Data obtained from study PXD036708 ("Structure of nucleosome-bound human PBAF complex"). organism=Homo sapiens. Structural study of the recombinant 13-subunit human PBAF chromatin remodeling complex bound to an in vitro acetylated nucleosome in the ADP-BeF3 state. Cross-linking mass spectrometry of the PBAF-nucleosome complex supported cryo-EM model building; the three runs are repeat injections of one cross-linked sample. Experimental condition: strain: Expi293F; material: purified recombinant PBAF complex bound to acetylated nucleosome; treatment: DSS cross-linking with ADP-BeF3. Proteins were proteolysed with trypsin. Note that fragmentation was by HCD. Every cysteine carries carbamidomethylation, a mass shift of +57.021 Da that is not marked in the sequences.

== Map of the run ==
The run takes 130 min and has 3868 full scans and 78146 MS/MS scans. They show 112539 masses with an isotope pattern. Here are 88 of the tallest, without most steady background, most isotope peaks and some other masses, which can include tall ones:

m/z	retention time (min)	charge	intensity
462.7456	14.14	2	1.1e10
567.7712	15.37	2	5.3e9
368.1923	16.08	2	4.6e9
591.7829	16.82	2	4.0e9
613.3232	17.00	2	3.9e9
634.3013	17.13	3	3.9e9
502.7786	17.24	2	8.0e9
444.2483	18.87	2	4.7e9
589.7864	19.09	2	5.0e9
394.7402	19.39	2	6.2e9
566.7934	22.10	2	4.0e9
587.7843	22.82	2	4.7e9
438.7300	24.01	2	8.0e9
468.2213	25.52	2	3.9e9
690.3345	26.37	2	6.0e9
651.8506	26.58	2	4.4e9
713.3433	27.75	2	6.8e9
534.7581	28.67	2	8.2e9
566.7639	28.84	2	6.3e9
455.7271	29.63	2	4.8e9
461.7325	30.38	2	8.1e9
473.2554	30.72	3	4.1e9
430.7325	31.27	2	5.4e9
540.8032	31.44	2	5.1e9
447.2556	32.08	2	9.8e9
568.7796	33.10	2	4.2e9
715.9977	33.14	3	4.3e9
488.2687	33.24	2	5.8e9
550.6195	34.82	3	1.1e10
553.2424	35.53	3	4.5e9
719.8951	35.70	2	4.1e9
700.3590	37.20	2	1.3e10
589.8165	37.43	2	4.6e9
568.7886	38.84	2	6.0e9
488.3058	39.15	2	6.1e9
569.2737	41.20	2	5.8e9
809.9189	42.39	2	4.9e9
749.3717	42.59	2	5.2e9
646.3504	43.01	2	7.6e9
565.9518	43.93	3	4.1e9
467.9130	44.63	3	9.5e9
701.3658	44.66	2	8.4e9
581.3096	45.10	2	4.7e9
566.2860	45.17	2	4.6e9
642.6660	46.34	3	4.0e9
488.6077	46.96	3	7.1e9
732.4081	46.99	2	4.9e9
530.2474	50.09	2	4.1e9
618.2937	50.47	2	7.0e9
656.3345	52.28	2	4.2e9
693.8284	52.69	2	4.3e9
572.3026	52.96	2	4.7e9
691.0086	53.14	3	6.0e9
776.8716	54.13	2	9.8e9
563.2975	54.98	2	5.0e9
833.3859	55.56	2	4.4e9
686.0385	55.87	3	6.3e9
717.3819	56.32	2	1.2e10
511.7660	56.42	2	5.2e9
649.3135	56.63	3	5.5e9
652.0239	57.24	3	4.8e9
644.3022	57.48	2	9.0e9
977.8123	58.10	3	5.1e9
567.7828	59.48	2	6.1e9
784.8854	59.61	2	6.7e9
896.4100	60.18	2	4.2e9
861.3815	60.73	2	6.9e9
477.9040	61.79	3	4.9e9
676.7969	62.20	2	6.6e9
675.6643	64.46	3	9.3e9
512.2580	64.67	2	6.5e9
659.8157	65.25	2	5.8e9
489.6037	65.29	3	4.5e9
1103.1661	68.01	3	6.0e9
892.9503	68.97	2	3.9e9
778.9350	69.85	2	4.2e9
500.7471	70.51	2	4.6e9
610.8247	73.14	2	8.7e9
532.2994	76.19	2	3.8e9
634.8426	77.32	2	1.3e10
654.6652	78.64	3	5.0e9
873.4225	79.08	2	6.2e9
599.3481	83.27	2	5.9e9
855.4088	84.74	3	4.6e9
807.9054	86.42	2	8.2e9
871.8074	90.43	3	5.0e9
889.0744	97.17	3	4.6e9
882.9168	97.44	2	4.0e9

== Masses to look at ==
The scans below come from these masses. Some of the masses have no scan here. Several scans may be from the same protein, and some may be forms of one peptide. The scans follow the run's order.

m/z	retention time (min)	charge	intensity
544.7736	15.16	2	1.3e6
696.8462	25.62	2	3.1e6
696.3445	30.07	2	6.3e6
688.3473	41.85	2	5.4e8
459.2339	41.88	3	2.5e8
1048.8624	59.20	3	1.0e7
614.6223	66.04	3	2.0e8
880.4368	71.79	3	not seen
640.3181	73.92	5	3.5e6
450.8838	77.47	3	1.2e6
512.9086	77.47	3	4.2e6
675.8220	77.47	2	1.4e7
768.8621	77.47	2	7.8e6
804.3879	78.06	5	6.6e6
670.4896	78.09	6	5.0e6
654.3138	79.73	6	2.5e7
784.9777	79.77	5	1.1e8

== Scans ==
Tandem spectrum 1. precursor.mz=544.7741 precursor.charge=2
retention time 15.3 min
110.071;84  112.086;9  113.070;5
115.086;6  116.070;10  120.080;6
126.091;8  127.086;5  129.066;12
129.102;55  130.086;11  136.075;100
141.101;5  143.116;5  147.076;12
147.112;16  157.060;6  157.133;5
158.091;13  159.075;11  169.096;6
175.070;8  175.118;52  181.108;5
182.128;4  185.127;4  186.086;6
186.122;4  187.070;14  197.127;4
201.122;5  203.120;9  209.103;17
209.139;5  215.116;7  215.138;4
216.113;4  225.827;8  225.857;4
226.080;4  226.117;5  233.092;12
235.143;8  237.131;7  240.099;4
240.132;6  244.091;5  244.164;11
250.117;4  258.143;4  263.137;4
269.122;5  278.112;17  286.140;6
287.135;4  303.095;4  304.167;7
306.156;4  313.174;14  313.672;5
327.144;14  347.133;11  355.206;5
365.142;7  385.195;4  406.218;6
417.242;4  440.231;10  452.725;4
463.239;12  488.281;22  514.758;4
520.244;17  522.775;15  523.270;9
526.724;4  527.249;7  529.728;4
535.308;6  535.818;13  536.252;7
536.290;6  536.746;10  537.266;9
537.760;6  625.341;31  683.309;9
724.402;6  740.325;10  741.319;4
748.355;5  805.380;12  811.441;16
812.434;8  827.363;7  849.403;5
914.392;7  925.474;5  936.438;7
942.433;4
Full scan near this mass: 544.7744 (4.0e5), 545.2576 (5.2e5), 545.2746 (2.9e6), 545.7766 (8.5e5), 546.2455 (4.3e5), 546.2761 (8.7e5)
Hits:
  YNSVHAIER [near certain]
Peak assignments: 136.075 = imm(Y), 110.071 = imm(H), 175.118 = y1, 625.341 = y5, 488.281 = y4, 278.112 = b2, 811.441 = y7, 313.174 = y5++, 158.091 = y1-NH3, 463.239 = y8++, 347.133 = b3-H2O, 112.086 = imm(R-NH3), 536.252 = prec-NH3++, 304.167 = y2, 365.142 = b3, 406.218 = y7++, 724.402 = y6, 925.474 = y8, 287.135 = y2-NH3, 250.117 = a2, 417.242 = y3

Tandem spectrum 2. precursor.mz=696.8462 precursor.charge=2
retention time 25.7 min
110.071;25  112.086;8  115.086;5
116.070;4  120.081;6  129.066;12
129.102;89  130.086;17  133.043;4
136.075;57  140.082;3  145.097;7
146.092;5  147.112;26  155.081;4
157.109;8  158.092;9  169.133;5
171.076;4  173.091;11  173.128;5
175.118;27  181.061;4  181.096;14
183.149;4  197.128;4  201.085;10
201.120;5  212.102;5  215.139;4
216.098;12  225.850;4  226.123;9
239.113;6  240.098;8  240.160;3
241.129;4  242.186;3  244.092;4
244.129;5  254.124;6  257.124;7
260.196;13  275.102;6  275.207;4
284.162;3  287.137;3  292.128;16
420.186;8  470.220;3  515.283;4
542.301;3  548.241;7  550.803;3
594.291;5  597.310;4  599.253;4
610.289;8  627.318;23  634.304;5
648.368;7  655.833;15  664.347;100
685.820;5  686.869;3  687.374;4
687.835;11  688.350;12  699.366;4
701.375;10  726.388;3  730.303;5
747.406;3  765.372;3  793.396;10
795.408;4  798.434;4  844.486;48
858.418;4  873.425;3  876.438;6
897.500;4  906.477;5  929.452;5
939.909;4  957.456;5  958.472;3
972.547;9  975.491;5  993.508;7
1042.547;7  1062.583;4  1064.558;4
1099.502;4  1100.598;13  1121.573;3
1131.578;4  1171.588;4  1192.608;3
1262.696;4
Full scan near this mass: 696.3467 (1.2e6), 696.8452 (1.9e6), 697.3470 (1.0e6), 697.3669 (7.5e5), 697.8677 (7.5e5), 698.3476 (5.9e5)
Hits:
  RNLAGDVCAIM[Oxidation]R via the M+1 peak [toss-up]
Peak assignments: 664.347 = prec-CH4SO++, 175.118 = y1, 627.318 = b6, 687.835 = prec-NH3++, 701.375 = y6-CH4SO, 158.092 = y1-NH3, 610.289 = b6-NH3, 112.086 = imm(R-NH3), 157.109 = y1-H2O, 254.124 = b2-NH3, 957.456 = b9, 133.043 = imm(C(cam)), 1171.588 = y11-CH4SO, 726.388 = b7, 765.372 = y6, 873.425 = y8-CH4SO

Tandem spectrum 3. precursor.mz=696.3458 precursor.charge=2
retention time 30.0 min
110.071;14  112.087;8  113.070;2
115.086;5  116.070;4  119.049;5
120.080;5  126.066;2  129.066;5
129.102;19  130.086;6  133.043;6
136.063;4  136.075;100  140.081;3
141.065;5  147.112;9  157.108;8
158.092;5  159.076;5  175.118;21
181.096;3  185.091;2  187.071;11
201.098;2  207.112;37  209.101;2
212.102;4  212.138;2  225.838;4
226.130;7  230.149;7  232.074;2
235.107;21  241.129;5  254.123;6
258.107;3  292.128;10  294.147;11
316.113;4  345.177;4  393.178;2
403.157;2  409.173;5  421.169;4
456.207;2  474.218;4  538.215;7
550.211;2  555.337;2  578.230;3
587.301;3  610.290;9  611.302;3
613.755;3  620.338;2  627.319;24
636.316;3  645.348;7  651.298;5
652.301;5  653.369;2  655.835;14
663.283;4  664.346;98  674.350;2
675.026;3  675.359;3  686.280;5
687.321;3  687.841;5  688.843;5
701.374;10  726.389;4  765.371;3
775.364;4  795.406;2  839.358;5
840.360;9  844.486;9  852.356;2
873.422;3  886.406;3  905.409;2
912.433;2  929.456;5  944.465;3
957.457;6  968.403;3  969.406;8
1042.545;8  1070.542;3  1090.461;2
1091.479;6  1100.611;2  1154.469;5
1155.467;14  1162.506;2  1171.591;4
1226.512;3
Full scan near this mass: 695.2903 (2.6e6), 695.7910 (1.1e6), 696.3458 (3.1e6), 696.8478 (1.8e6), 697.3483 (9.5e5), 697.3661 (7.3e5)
Hits:
  RNLAGDVCAIM[Oxidation]R [very likely]
Peak assignments: 664.346 = prec-CH4SO++, 627.319 = b6, 175.118 = y1, 701.374 = y6-CH4SO, 610.290 = b6-NH3, 112.087 = imm(R-NH3), 1042.545 = a10, 157.108 = y1-H2O, 133.043 = imm(C(cam)), 957.457 = b9, 254.123 = b2-NH3, 158.092 = y1-NH3, 929.456 = a9, 687.841 = prec-NH3++, 726.389 = b7, 1171.591 = y11-CH4SO, 873.422 = y8-CH4SO, 886.406 = b8, 765.371 = y6, 944.465 = y9-CH4SO, 1070.542 = b10
Likely also present: YAGEEGMIEDM[Oxidation]K, charge 2, m/z 694.79; its peaks: 147.112 = y1, 235.107 = b2, 292.128 = b3, 294.147 = y2, 409.173 = y3, 421.169 = b4, 538.215 = y4, 550.211 = b5, 651.298 = y5, 839.358 = y7, 968.403 = y8, 1154.469 = y10

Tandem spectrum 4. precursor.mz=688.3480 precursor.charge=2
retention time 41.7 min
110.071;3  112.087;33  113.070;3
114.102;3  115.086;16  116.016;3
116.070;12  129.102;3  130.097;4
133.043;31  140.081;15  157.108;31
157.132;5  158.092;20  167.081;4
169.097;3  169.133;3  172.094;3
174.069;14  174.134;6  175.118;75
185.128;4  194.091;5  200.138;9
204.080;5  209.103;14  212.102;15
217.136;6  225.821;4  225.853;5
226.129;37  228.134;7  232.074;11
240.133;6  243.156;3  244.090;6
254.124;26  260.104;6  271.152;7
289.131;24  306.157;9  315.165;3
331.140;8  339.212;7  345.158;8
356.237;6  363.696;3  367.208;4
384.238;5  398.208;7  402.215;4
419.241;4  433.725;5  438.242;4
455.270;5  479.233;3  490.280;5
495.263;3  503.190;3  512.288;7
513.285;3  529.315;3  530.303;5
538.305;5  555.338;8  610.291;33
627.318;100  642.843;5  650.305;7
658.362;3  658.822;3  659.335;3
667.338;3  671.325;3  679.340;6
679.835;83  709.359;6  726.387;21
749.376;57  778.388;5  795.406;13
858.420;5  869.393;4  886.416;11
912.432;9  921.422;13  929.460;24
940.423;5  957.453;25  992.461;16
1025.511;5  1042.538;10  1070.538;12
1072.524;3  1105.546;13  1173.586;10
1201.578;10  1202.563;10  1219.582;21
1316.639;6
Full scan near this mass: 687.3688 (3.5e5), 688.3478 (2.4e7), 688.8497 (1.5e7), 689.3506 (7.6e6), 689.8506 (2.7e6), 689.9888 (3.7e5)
Against scan 3, this peptide measures about 16.00 Da lighter. Shared peaks include scan 3's b6, b7, b8, b9, b10 and y1. Moved by the same mass: scan 3's y6 to 749.376.
Hits:
  RNLAGDVCAIMR [near certain]
Peak assignments: 627.318 = b6, 679.835 = prec-NH3++, 175.118 = y1, 749.376 = y6, 610.291 = y11++, 112.087 = imm(R-NH3), 133.043 = imm(C(cam)), 157.108 = y1-H2O, 254.124 = b2-NH3, 957.453 = b9, 289.131 = y2-NH3, 929.460 = a9, 726.387 = b7, 1219.582 = y11, 158.092 = y1-NH3, 992.461 = y9, 921.422 = y8, 1105.546 = y10, 1070.538 = b10, 886.416 = b8, 232.074 = internal-CA, 1201.578 = b11, 1042.538 = a10, 1202.563 = y11-NH3, 1173.586 = a11, 200.138 = internal-NL-CO, 306.157 = y2, 345.158 = internal-CAI, 331.140 = internal-VCA, 228.134 = internal-NL, 271.152 = b2, 512.288 = b5, 650.305 = y5, 679.340 = prec-H2O++, 244.090 = internal-AGD, 260.104 = internal-VC, 709.359 = b7-NH3, 356.237 = a3, 490.280 = y4, 940.423 = b9-NH3, 858.420 = a8, 157.132 = internal-LA-CO, 455.270 = b4, 204.080 = internal-CA-CO, 384.238 = b3, 185.128 = internal-LA, 402.215 = y3-NH3, 869.393 = b8-NH3, 419.241 = y3, 367.208 = b3-NH3, 438.242 = b4-NH3, 363.696 = b7++, 479.233 = b9++, 243.156 = a2, 495.263 = b5-NH3

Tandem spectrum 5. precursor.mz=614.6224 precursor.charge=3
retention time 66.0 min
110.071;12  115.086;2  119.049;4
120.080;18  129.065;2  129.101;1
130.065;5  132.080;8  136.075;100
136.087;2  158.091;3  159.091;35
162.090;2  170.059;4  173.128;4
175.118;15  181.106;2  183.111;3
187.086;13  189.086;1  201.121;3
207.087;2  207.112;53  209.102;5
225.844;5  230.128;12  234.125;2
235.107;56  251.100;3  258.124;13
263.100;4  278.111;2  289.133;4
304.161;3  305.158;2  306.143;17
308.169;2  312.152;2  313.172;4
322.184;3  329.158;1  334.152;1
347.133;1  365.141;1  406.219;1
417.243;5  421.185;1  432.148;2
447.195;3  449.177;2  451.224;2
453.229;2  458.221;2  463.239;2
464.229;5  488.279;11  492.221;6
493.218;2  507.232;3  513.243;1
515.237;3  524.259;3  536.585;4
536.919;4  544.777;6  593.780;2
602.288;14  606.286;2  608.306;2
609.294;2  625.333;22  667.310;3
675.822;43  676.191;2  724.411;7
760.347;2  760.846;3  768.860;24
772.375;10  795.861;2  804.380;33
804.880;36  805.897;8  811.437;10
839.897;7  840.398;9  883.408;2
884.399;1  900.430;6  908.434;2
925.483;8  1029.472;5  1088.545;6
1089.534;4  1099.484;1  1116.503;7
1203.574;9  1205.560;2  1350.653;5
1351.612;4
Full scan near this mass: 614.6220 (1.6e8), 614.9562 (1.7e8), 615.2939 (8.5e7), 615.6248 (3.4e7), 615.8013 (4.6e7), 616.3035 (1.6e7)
Against scan 1, this peptide measures about 753.31 Da heavier. The peaks in common include scan 1's y4, y5, y5++, y6, y7, y7++, y8 and y8++.
Hits:
  YAAWFDYNSVHAIER [near certain]
Peak assignments: 136.075 = imm(Y), 235.107 = b2, 207.112 = a2, 675.822 = y11++, 804.880 = y13++ isotope, 159.091 = imm(W), 804.380 = y13++, 768.860 = y12++, 625.333 = y5, 120.080 = imm(F), 306.143 = b3, 175.118 = y1, 602.288 = y10++, 258.124 = internal-AW, 110.071 = imm(H), 230.128 = internal-AW-CO, 488.279 = y4, 811.437 = y7, 840.398 = y14++ isotope, 1203.574 = y10, 925.483 = y8, 839.897 = y14++, 724.411 = y6, 544.777 = y9++, 492.221 = b4, 1088.545 = y9, 209.102 = internal-HA, 464.229 = a4, 417.243 = y3, 1350.653 = y11, 313.172 = y5++, 536.919 = y13+++ isotope, 536.585 = y13+++, 263.100 = internal-FD, 304.161 = y2, 667.310 = y11-NH3++, 322.184 = internal-HAI, 760.846 = b13-H2O++, 158.091 = y1-NH3, 608.306 = y5-NH3, 760.347 = y12-NH3++, 463.239 = y8++, 181.106 = internal-HA-CO, 449.177 = internal-WFD, 308.169 = internal-VHA, 795.861 = y13-NH3++, 593.780 = y10-NH3++, 278.111 = internal-YN, 329.158 = internal-AAW, 365.141 = internal-YNS, 334.152 = internal-WF, 347.133 = internal-YNS-H2O, 406.219 = y7++

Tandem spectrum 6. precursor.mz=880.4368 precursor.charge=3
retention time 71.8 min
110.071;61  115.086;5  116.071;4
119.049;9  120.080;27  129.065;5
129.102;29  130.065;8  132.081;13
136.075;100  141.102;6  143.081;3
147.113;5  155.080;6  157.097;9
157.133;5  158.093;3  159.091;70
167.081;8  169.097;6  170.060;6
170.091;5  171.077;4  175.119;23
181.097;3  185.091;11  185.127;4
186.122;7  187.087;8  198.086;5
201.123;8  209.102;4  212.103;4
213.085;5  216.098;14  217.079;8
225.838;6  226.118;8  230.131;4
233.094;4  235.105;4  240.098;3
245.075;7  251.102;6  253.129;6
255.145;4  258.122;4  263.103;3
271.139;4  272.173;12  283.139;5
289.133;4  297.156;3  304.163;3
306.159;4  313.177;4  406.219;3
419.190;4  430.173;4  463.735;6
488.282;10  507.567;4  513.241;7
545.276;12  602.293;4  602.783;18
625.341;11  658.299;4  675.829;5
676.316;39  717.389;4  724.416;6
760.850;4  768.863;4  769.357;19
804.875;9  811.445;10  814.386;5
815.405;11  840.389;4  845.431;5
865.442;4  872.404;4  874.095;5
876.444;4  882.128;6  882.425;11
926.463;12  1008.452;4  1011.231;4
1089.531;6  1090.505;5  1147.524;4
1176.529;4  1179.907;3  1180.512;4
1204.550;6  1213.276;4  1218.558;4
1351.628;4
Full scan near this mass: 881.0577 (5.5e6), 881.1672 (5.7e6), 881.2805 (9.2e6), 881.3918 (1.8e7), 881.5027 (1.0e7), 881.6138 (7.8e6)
Hits:
  HHIIIPSYAAWFDYNSVHAIER [long shot]
Peak assignments: 136.075 = imm(Y), 159.091 = imm(W), 110.071 = imm(H), 676.316 = internal-PSYAAW, 120.080 = imm(F), 175.119 = y1, 625.341 = y5, 811.445 = y7, 488.282 = y4, 724.416 = y6, 675.829 = y11++, 313.177 = y5++, 768.863 = y12++, 602.293 = y10++, 304.163 = y2, 158.093 = y1-NH3, 406.219 = y7++

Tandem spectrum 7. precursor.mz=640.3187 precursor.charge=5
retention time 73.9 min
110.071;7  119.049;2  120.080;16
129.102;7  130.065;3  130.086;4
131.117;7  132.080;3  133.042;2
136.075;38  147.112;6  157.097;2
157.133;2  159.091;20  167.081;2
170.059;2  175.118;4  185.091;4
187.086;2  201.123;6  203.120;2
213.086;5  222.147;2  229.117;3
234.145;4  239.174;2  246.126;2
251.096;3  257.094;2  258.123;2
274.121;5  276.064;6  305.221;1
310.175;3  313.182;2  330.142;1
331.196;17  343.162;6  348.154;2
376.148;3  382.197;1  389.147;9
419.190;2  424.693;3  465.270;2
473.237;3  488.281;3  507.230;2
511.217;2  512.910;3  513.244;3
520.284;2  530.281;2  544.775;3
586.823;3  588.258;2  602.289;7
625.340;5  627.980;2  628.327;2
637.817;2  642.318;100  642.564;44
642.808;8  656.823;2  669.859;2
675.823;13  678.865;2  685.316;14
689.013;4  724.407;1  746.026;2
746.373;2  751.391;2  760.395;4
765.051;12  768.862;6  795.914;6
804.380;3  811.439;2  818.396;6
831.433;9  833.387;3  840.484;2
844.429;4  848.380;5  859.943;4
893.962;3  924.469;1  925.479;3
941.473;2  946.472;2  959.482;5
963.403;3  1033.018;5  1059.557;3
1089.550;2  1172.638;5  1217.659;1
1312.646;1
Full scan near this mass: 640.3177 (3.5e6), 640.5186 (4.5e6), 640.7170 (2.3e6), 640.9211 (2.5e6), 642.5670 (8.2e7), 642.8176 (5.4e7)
Relative to scan 5, this peptide measures about 1355.71 Da heavier. Recurring here: that scan's y6, y7, y8, y9++, y10++, y11++, y12++ and y13++.
Hits:
  VTEQTHHIIIPSYAAWFDYNSVHAIER [near certain]
Peak assignments: 136.075 = imm(Y), 159.091 = imm(W), 120.080 = imm(F), 675.823 = y11++, 831.433 = b15++, 110.071 = imm(H), 602.289 = y10++, 795.914 = b14++, 768.862 = y12++, 201.123 = b2, 625.340 = y5, 1172.638 = b10, 760.395 = b13++, 175.118 = y1, 833.387 = b7, 513.244 = y12+++ isotope, 925.479 = y8, 488.281 = y4, 512.910 = y12+++, 804.380 = y13++, 586.823 = b10++, 1059.557 = b9, 544.775 = y9++, 669.859 = b12-H2O++, 678.865 = b12++, 811.439 = y7, 530.281 = b9++, 946.472 = b8, 348.154 = internal-PSY, 419.190 = internal-PSYA, 924.469 = b16++, 330.142 = internal-PSY-H2O, 724.407 = y6

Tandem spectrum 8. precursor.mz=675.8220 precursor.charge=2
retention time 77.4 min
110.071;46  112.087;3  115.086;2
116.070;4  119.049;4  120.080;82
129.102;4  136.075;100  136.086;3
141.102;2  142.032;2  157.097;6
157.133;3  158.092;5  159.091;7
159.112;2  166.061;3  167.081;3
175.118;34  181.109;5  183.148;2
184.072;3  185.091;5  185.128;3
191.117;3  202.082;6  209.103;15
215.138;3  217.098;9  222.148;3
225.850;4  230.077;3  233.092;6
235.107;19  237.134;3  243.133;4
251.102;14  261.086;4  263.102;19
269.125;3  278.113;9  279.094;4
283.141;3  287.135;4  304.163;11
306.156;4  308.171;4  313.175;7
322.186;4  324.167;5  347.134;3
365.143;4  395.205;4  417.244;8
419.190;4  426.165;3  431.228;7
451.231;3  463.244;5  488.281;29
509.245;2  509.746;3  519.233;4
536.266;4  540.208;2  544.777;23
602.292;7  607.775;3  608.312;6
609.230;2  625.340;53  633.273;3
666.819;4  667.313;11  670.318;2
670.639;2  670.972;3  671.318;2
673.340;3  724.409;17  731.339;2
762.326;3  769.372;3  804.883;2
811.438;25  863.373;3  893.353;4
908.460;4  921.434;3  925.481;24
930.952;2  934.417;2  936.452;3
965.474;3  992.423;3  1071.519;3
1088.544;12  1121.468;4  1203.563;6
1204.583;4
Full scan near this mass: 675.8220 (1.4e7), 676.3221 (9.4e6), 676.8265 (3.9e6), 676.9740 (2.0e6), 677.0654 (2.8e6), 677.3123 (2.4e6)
Relative to scan 1, this peptide measures about 262.10 Da heavier. The peaks in common include that scan's y3, y4, y5, y5++, y6, y7, y8 and y8++. Shifted by that mass: scan 1's b2 to 540.208 (b4 here).
Hits:
  FDYNSVHAIER [near certain]
Peak assignments: 136.075 = imm(Y), 120.080 = imm(F), 625.340 = y5, 110.071 = imm(H), 175.118 = y1, 488.281 = y4, 811.438 = y7, 925.481 = y8, 544.777 = y9++, 235.107 = a2, 263.102 = b2, 724.409 = y6, 209.103 = internal-HA, 1088.544 = y9, 667.313 = prec-NH3++, 304.163 = y2, 278.113 = internal-YN, 417.244 = y3, 313.175 = y5++, 602.292 = y10++, 202.082 = internal-NS, 1203.563 = y10, 608.312 = y5-NH3, 181.109 = internal-HA-CO, 463.244 = y8++, 158.092 = y1-NH3, 324.167 = internal-SVH, 287.135 = y2-NH3, 666.819 = prec-H2O++, 308.171 = internal-VHA, 322.186 = internal-HAI, 365.143 = internal-YNS, 243.133 = internal-IE, 536.266 = y9-NH3++, 908.460 = y8-NH3, 395.205 = internal-SVHA, 306.156 = internal-SVH-H2O, 347.134 = internal-YNS-H2O, 426.165 = b3, 112.087 = imm(R-NH3), 237.134 = internal-VH, 185.128 = internal-AI, 1071.519 = y9-NH3, 451.231 = internal-HAIE, 863.373 = b7, 157.133 = internal-AI-CO, 215.138 = internal-IE-CO, 184.072 = internal-NS-H2O, 609.230 = b5-H2O, 540.208 = b4

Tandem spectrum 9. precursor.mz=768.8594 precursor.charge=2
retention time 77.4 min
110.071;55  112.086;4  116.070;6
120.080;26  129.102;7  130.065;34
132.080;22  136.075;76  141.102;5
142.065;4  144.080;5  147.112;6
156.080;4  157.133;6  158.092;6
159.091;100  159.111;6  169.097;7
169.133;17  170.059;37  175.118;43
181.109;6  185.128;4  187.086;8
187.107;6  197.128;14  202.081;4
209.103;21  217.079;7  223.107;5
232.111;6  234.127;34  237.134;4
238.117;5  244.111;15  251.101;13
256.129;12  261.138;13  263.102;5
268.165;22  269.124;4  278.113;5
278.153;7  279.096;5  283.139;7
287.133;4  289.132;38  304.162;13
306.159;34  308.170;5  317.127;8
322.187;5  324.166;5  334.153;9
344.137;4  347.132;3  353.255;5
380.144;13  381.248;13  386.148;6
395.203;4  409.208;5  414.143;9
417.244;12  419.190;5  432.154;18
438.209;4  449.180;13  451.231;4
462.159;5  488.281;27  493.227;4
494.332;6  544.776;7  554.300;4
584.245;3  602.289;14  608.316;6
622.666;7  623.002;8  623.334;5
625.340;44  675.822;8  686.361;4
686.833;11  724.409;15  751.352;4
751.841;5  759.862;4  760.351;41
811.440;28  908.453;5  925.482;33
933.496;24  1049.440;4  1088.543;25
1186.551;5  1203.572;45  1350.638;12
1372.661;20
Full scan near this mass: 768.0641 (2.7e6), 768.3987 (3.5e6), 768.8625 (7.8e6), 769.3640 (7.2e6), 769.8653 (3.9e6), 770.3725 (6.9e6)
Relative to scan 8, the neutral mass is about 186.07 Da heavier. The two peak together, so the shorter may have broken off the longer in the ion source. Shared peaks include that scan's y5, y6, y7, y8, y9, y9++, y10 and y10++. Moved by the same mass: that scan's b2 to 449.180 (b3 here), b7 to 1049.440 (b8 here).
Hits:
  WFDYNSVHAIER [near certain]
Peak assignments: 159.091 = imm(W), 136.075 = imm(Y), 110.071 = imm(H), 1203.572 = y10, 625.340 = y5, 175.118 = y1, 760.351 = prec-NH3++, 306.159 = a2, 925.482 = y8, 811.440 = y7, 488.281 = y4, 120.080 = imm(F), 1088.543 = y9, 209.103 = internal-HA, 724.409 = y6, 602.289 = y10++, 251.101 = internal-DY-CO, 449.180 = b3, 304.162 = y2, 417.244 = y3, 1350.638 = y11, 334.153 = b2, 675.822 = y11++, 169.097 = internal-SV-H2O, 544.776 = y9++, 187.107 = internal-SV, 181.109 = internal-HA-CO, 159.111 = internal-SV-CO, 157.133 = internal-AI-CO, 608.316 = y5-NH3, 158.092 = y1-NH3, 279.096 = internal-DY, 324.166 = internal-SVH, 322.187 = internal-HAI, 278.113 = internal-YN, 263.102 = internal-FD, 308.170 = internal-VHA, 908.453 = y8-NH3, 1186.551 = y10-NH3, 112.086 = imm(R-NH3), 202.081 = internal-NS, 237.134 = internal-VH, 287.133 = y2-NH3, 438.209 = internal-NSVH, 395.203 = internal-SVHA, 759.862 = prec-H2O++, 185.128 = internal-AI, 1049.440 = b8, 451.231 = internal-HAIE

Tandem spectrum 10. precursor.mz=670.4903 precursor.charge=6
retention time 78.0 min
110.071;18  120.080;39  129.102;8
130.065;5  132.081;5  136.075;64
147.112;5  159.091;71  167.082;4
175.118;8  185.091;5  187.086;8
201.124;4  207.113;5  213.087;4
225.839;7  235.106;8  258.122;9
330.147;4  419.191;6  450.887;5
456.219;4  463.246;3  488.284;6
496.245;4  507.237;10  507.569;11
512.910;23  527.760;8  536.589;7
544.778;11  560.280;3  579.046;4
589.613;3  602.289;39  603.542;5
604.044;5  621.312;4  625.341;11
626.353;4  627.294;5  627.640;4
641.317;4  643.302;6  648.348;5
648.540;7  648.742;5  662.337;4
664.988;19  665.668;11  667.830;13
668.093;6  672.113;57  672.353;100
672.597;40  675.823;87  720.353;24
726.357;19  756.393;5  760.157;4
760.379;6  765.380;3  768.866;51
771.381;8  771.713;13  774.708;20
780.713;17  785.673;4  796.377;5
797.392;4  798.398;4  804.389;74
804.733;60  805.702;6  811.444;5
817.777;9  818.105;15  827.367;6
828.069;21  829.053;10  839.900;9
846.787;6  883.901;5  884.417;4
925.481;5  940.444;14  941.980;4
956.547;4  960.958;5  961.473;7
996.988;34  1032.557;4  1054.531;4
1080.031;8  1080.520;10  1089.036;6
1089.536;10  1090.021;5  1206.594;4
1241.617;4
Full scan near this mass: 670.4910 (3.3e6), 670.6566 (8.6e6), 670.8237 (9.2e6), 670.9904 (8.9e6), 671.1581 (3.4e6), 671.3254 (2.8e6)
Compared with scan 7, this peptide measures about 820.34 Da heavier. Recurring here: that scan's y7, y8, y9++, y10++, y11++, y12++, y12+++ and y13++. Moved by the same mass, divided by the ion's charge: scan 7's b9++ to 940.444 (b16++ here), b10++ to 996.988 (b17++ here), b12++ to 1089.036 (b19++ here), b15++ to 1241.617 (b22++ here).
Hits:
  PDLHEDNVTEQTHHIIIPSYAAWFDYNSVHAIER [near certain]
Peak assignments: 675.823 = y11++, 804.389 = y13++, 159.091 = imm(W), 136.075 = imm(Y), 768.866 = y12++, 602.289 = y10++, 120.080 = imm(F), 996.988 = b17++, 512.910 = y12+++, 828.069 = b22+++, 664.988 = b17+++, 726.357 = b19+++, 110.071 = imm(H), 780.713 = b20+++, 940.444 = b16++, 544.778 = y9++, 625.341 = y5, 1089.536 = b19++ isotope, 1080.520 = b19-NH3++, 839.900 = y14++, 258.122 = internal-AW, 1080.031 = b19-H2O++, 235.106 = internal-YA, 175.118 = y1, 536.589 = y13+++, 1089.036 = b19++, 419.191 = internal-PSYA, 488.284 = y4, 827.367 = b14++, 185.091 = a2, 207.113 = internal-YA-CO, 627.294 = b16+++, 450.887 = y11+++, 883.901 = b15++, 925.481 = y8, 811.444 = y7, 1241.617 = b22++, 201.124 = internal-VT, 213.087 = b2, 463.246 = y8++, 589.613 = b15+++, 560.280 = y14+++

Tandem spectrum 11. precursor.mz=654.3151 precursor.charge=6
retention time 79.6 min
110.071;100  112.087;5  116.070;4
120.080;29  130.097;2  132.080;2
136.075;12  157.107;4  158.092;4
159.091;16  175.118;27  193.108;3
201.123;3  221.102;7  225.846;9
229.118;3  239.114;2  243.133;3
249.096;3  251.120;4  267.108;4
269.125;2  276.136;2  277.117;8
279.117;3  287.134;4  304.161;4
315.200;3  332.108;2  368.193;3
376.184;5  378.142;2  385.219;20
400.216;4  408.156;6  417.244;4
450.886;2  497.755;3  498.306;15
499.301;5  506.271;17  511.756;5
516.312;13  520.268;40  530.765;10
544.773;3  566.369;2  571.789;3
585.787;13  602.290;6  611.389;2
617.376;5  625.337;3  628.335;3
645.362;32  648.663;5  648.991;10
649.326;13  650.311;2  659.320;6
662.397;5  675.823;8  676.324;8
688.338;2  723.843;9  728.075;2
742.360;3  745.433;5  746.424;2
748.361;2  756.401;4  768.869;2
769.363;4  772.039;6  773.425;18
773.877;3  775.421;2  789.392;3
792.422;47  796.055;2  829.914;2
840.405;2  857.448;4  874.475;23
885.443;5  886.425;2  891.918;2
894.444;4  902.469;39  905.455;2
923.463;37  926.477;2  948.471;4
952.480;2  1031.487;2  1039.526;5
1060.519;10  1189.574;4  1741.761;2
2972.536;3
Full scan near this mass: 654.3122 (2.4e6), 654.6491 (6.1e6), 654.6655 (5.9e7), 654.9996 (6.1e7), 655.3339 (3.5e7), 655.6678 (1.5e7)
Compared with scan 10, this peptide measures about 97.05 Da lighter. Shared peaks include scan 10's y1, y5, y9++, y10++, y11++, y11+++ and y12++. Shifted by that mass, divided by the ion's charge: that scan's b16++ to 891.918 (b15++ here), b17++ to 948.471 (b16++ here), b20+++ to 748.361 (b19+++ here).
Hits:
  DLHEDNVTEQTHHIIIPSYAAWFDYNSVHAIER [very likely]
Peak assignments: 110.071 = imm(H), 120.080 = imm(F), 175.118 = y1, 159.091 = imm(W), 136.075 = imm(Y), 676.324 = y11++ isotope, 675.823 = y11++, 602.290 = y10++, 772.039 = b20+++, 112.087 = imm(R-NH3), 417.244 = y3, 287.134 = y2-NH3, 400.216 = y3-NH3, 157.107 = y1-H2O, 158.092 = y1-NH3, 948.471 = b16++, 304.161 = y2, 229.118 = b2, 201.123 = a2, 544.773 = y9++, 625.337 = y5, 768.869 = y12++, 891.918 = b15++, 748.361 = b19+++, 450.886 = y11+++

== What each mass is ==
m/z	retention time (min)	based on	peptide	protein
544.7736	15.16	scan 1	YNSVHAIER	SMARCC2
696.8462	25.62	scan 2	RNLAGDVCAIM[Oxidation]R via the M+1 peak (uncertain)	SMARCC2, if the peptide is right
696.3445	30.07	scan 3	RNLAGDVCAIM[Oxidation]R	SMARCC2
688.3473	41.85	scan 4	RNLAGDVCAIMR	SMARCC2
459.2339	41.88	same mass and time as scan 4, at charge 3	RNLAGDVCAIMR	SMARCC2
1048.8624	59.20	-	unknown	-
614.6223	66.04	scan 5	YAAWFDYNSVHAIER	SMARCC2
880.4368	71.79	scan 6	HHIIIPSYAAWFDYNSVHAIER (only a guess)	SMARCC2, if the peptide is right
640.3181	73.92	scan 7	VTEQTHHIIIPSYAAWFDYNSVHAIER	SMARCC2
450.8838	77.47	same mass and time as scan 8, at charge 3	FDYNSVHAIER	SMARCC2
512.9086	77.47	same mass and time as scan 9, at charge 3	WFDYNSVHAIER	SMARCC2
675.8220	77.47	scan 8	FDYNSVHAIER	SMARCC2
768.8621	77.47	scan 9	WFDYNSVHAIER	SMARCC2
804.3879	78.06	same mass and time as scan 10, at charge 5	PDLHEDNVTEQTHHIIIPSYAAWFDYNSVHAIER	SMARCC2
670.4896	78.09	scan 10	PDLHEDNVTEQTHHIIIPSYAAWFDYNSVHAIER	SMARCC2
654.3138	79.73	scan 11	DLHEDNVTEQTHHIIIPSYAAWFDYNSVHAIER	SMARCC2
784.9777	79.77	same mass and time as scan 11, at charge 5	DLHEDNVTEQTHHIIIPSYAAWFDYNSVHAIER	SMARCC2

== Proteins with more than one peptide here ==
- Scans 1, 3, 4, 5, 7, 8, 9, 10 and 11: 8 peptides of SWI/SNF complex subunit SMARCC2 (SMARCC2, Q8TAQ2). These scans cover residues 410-443 and 488-499 of its 1214 residues. Scans 2 and 6 may belong here too.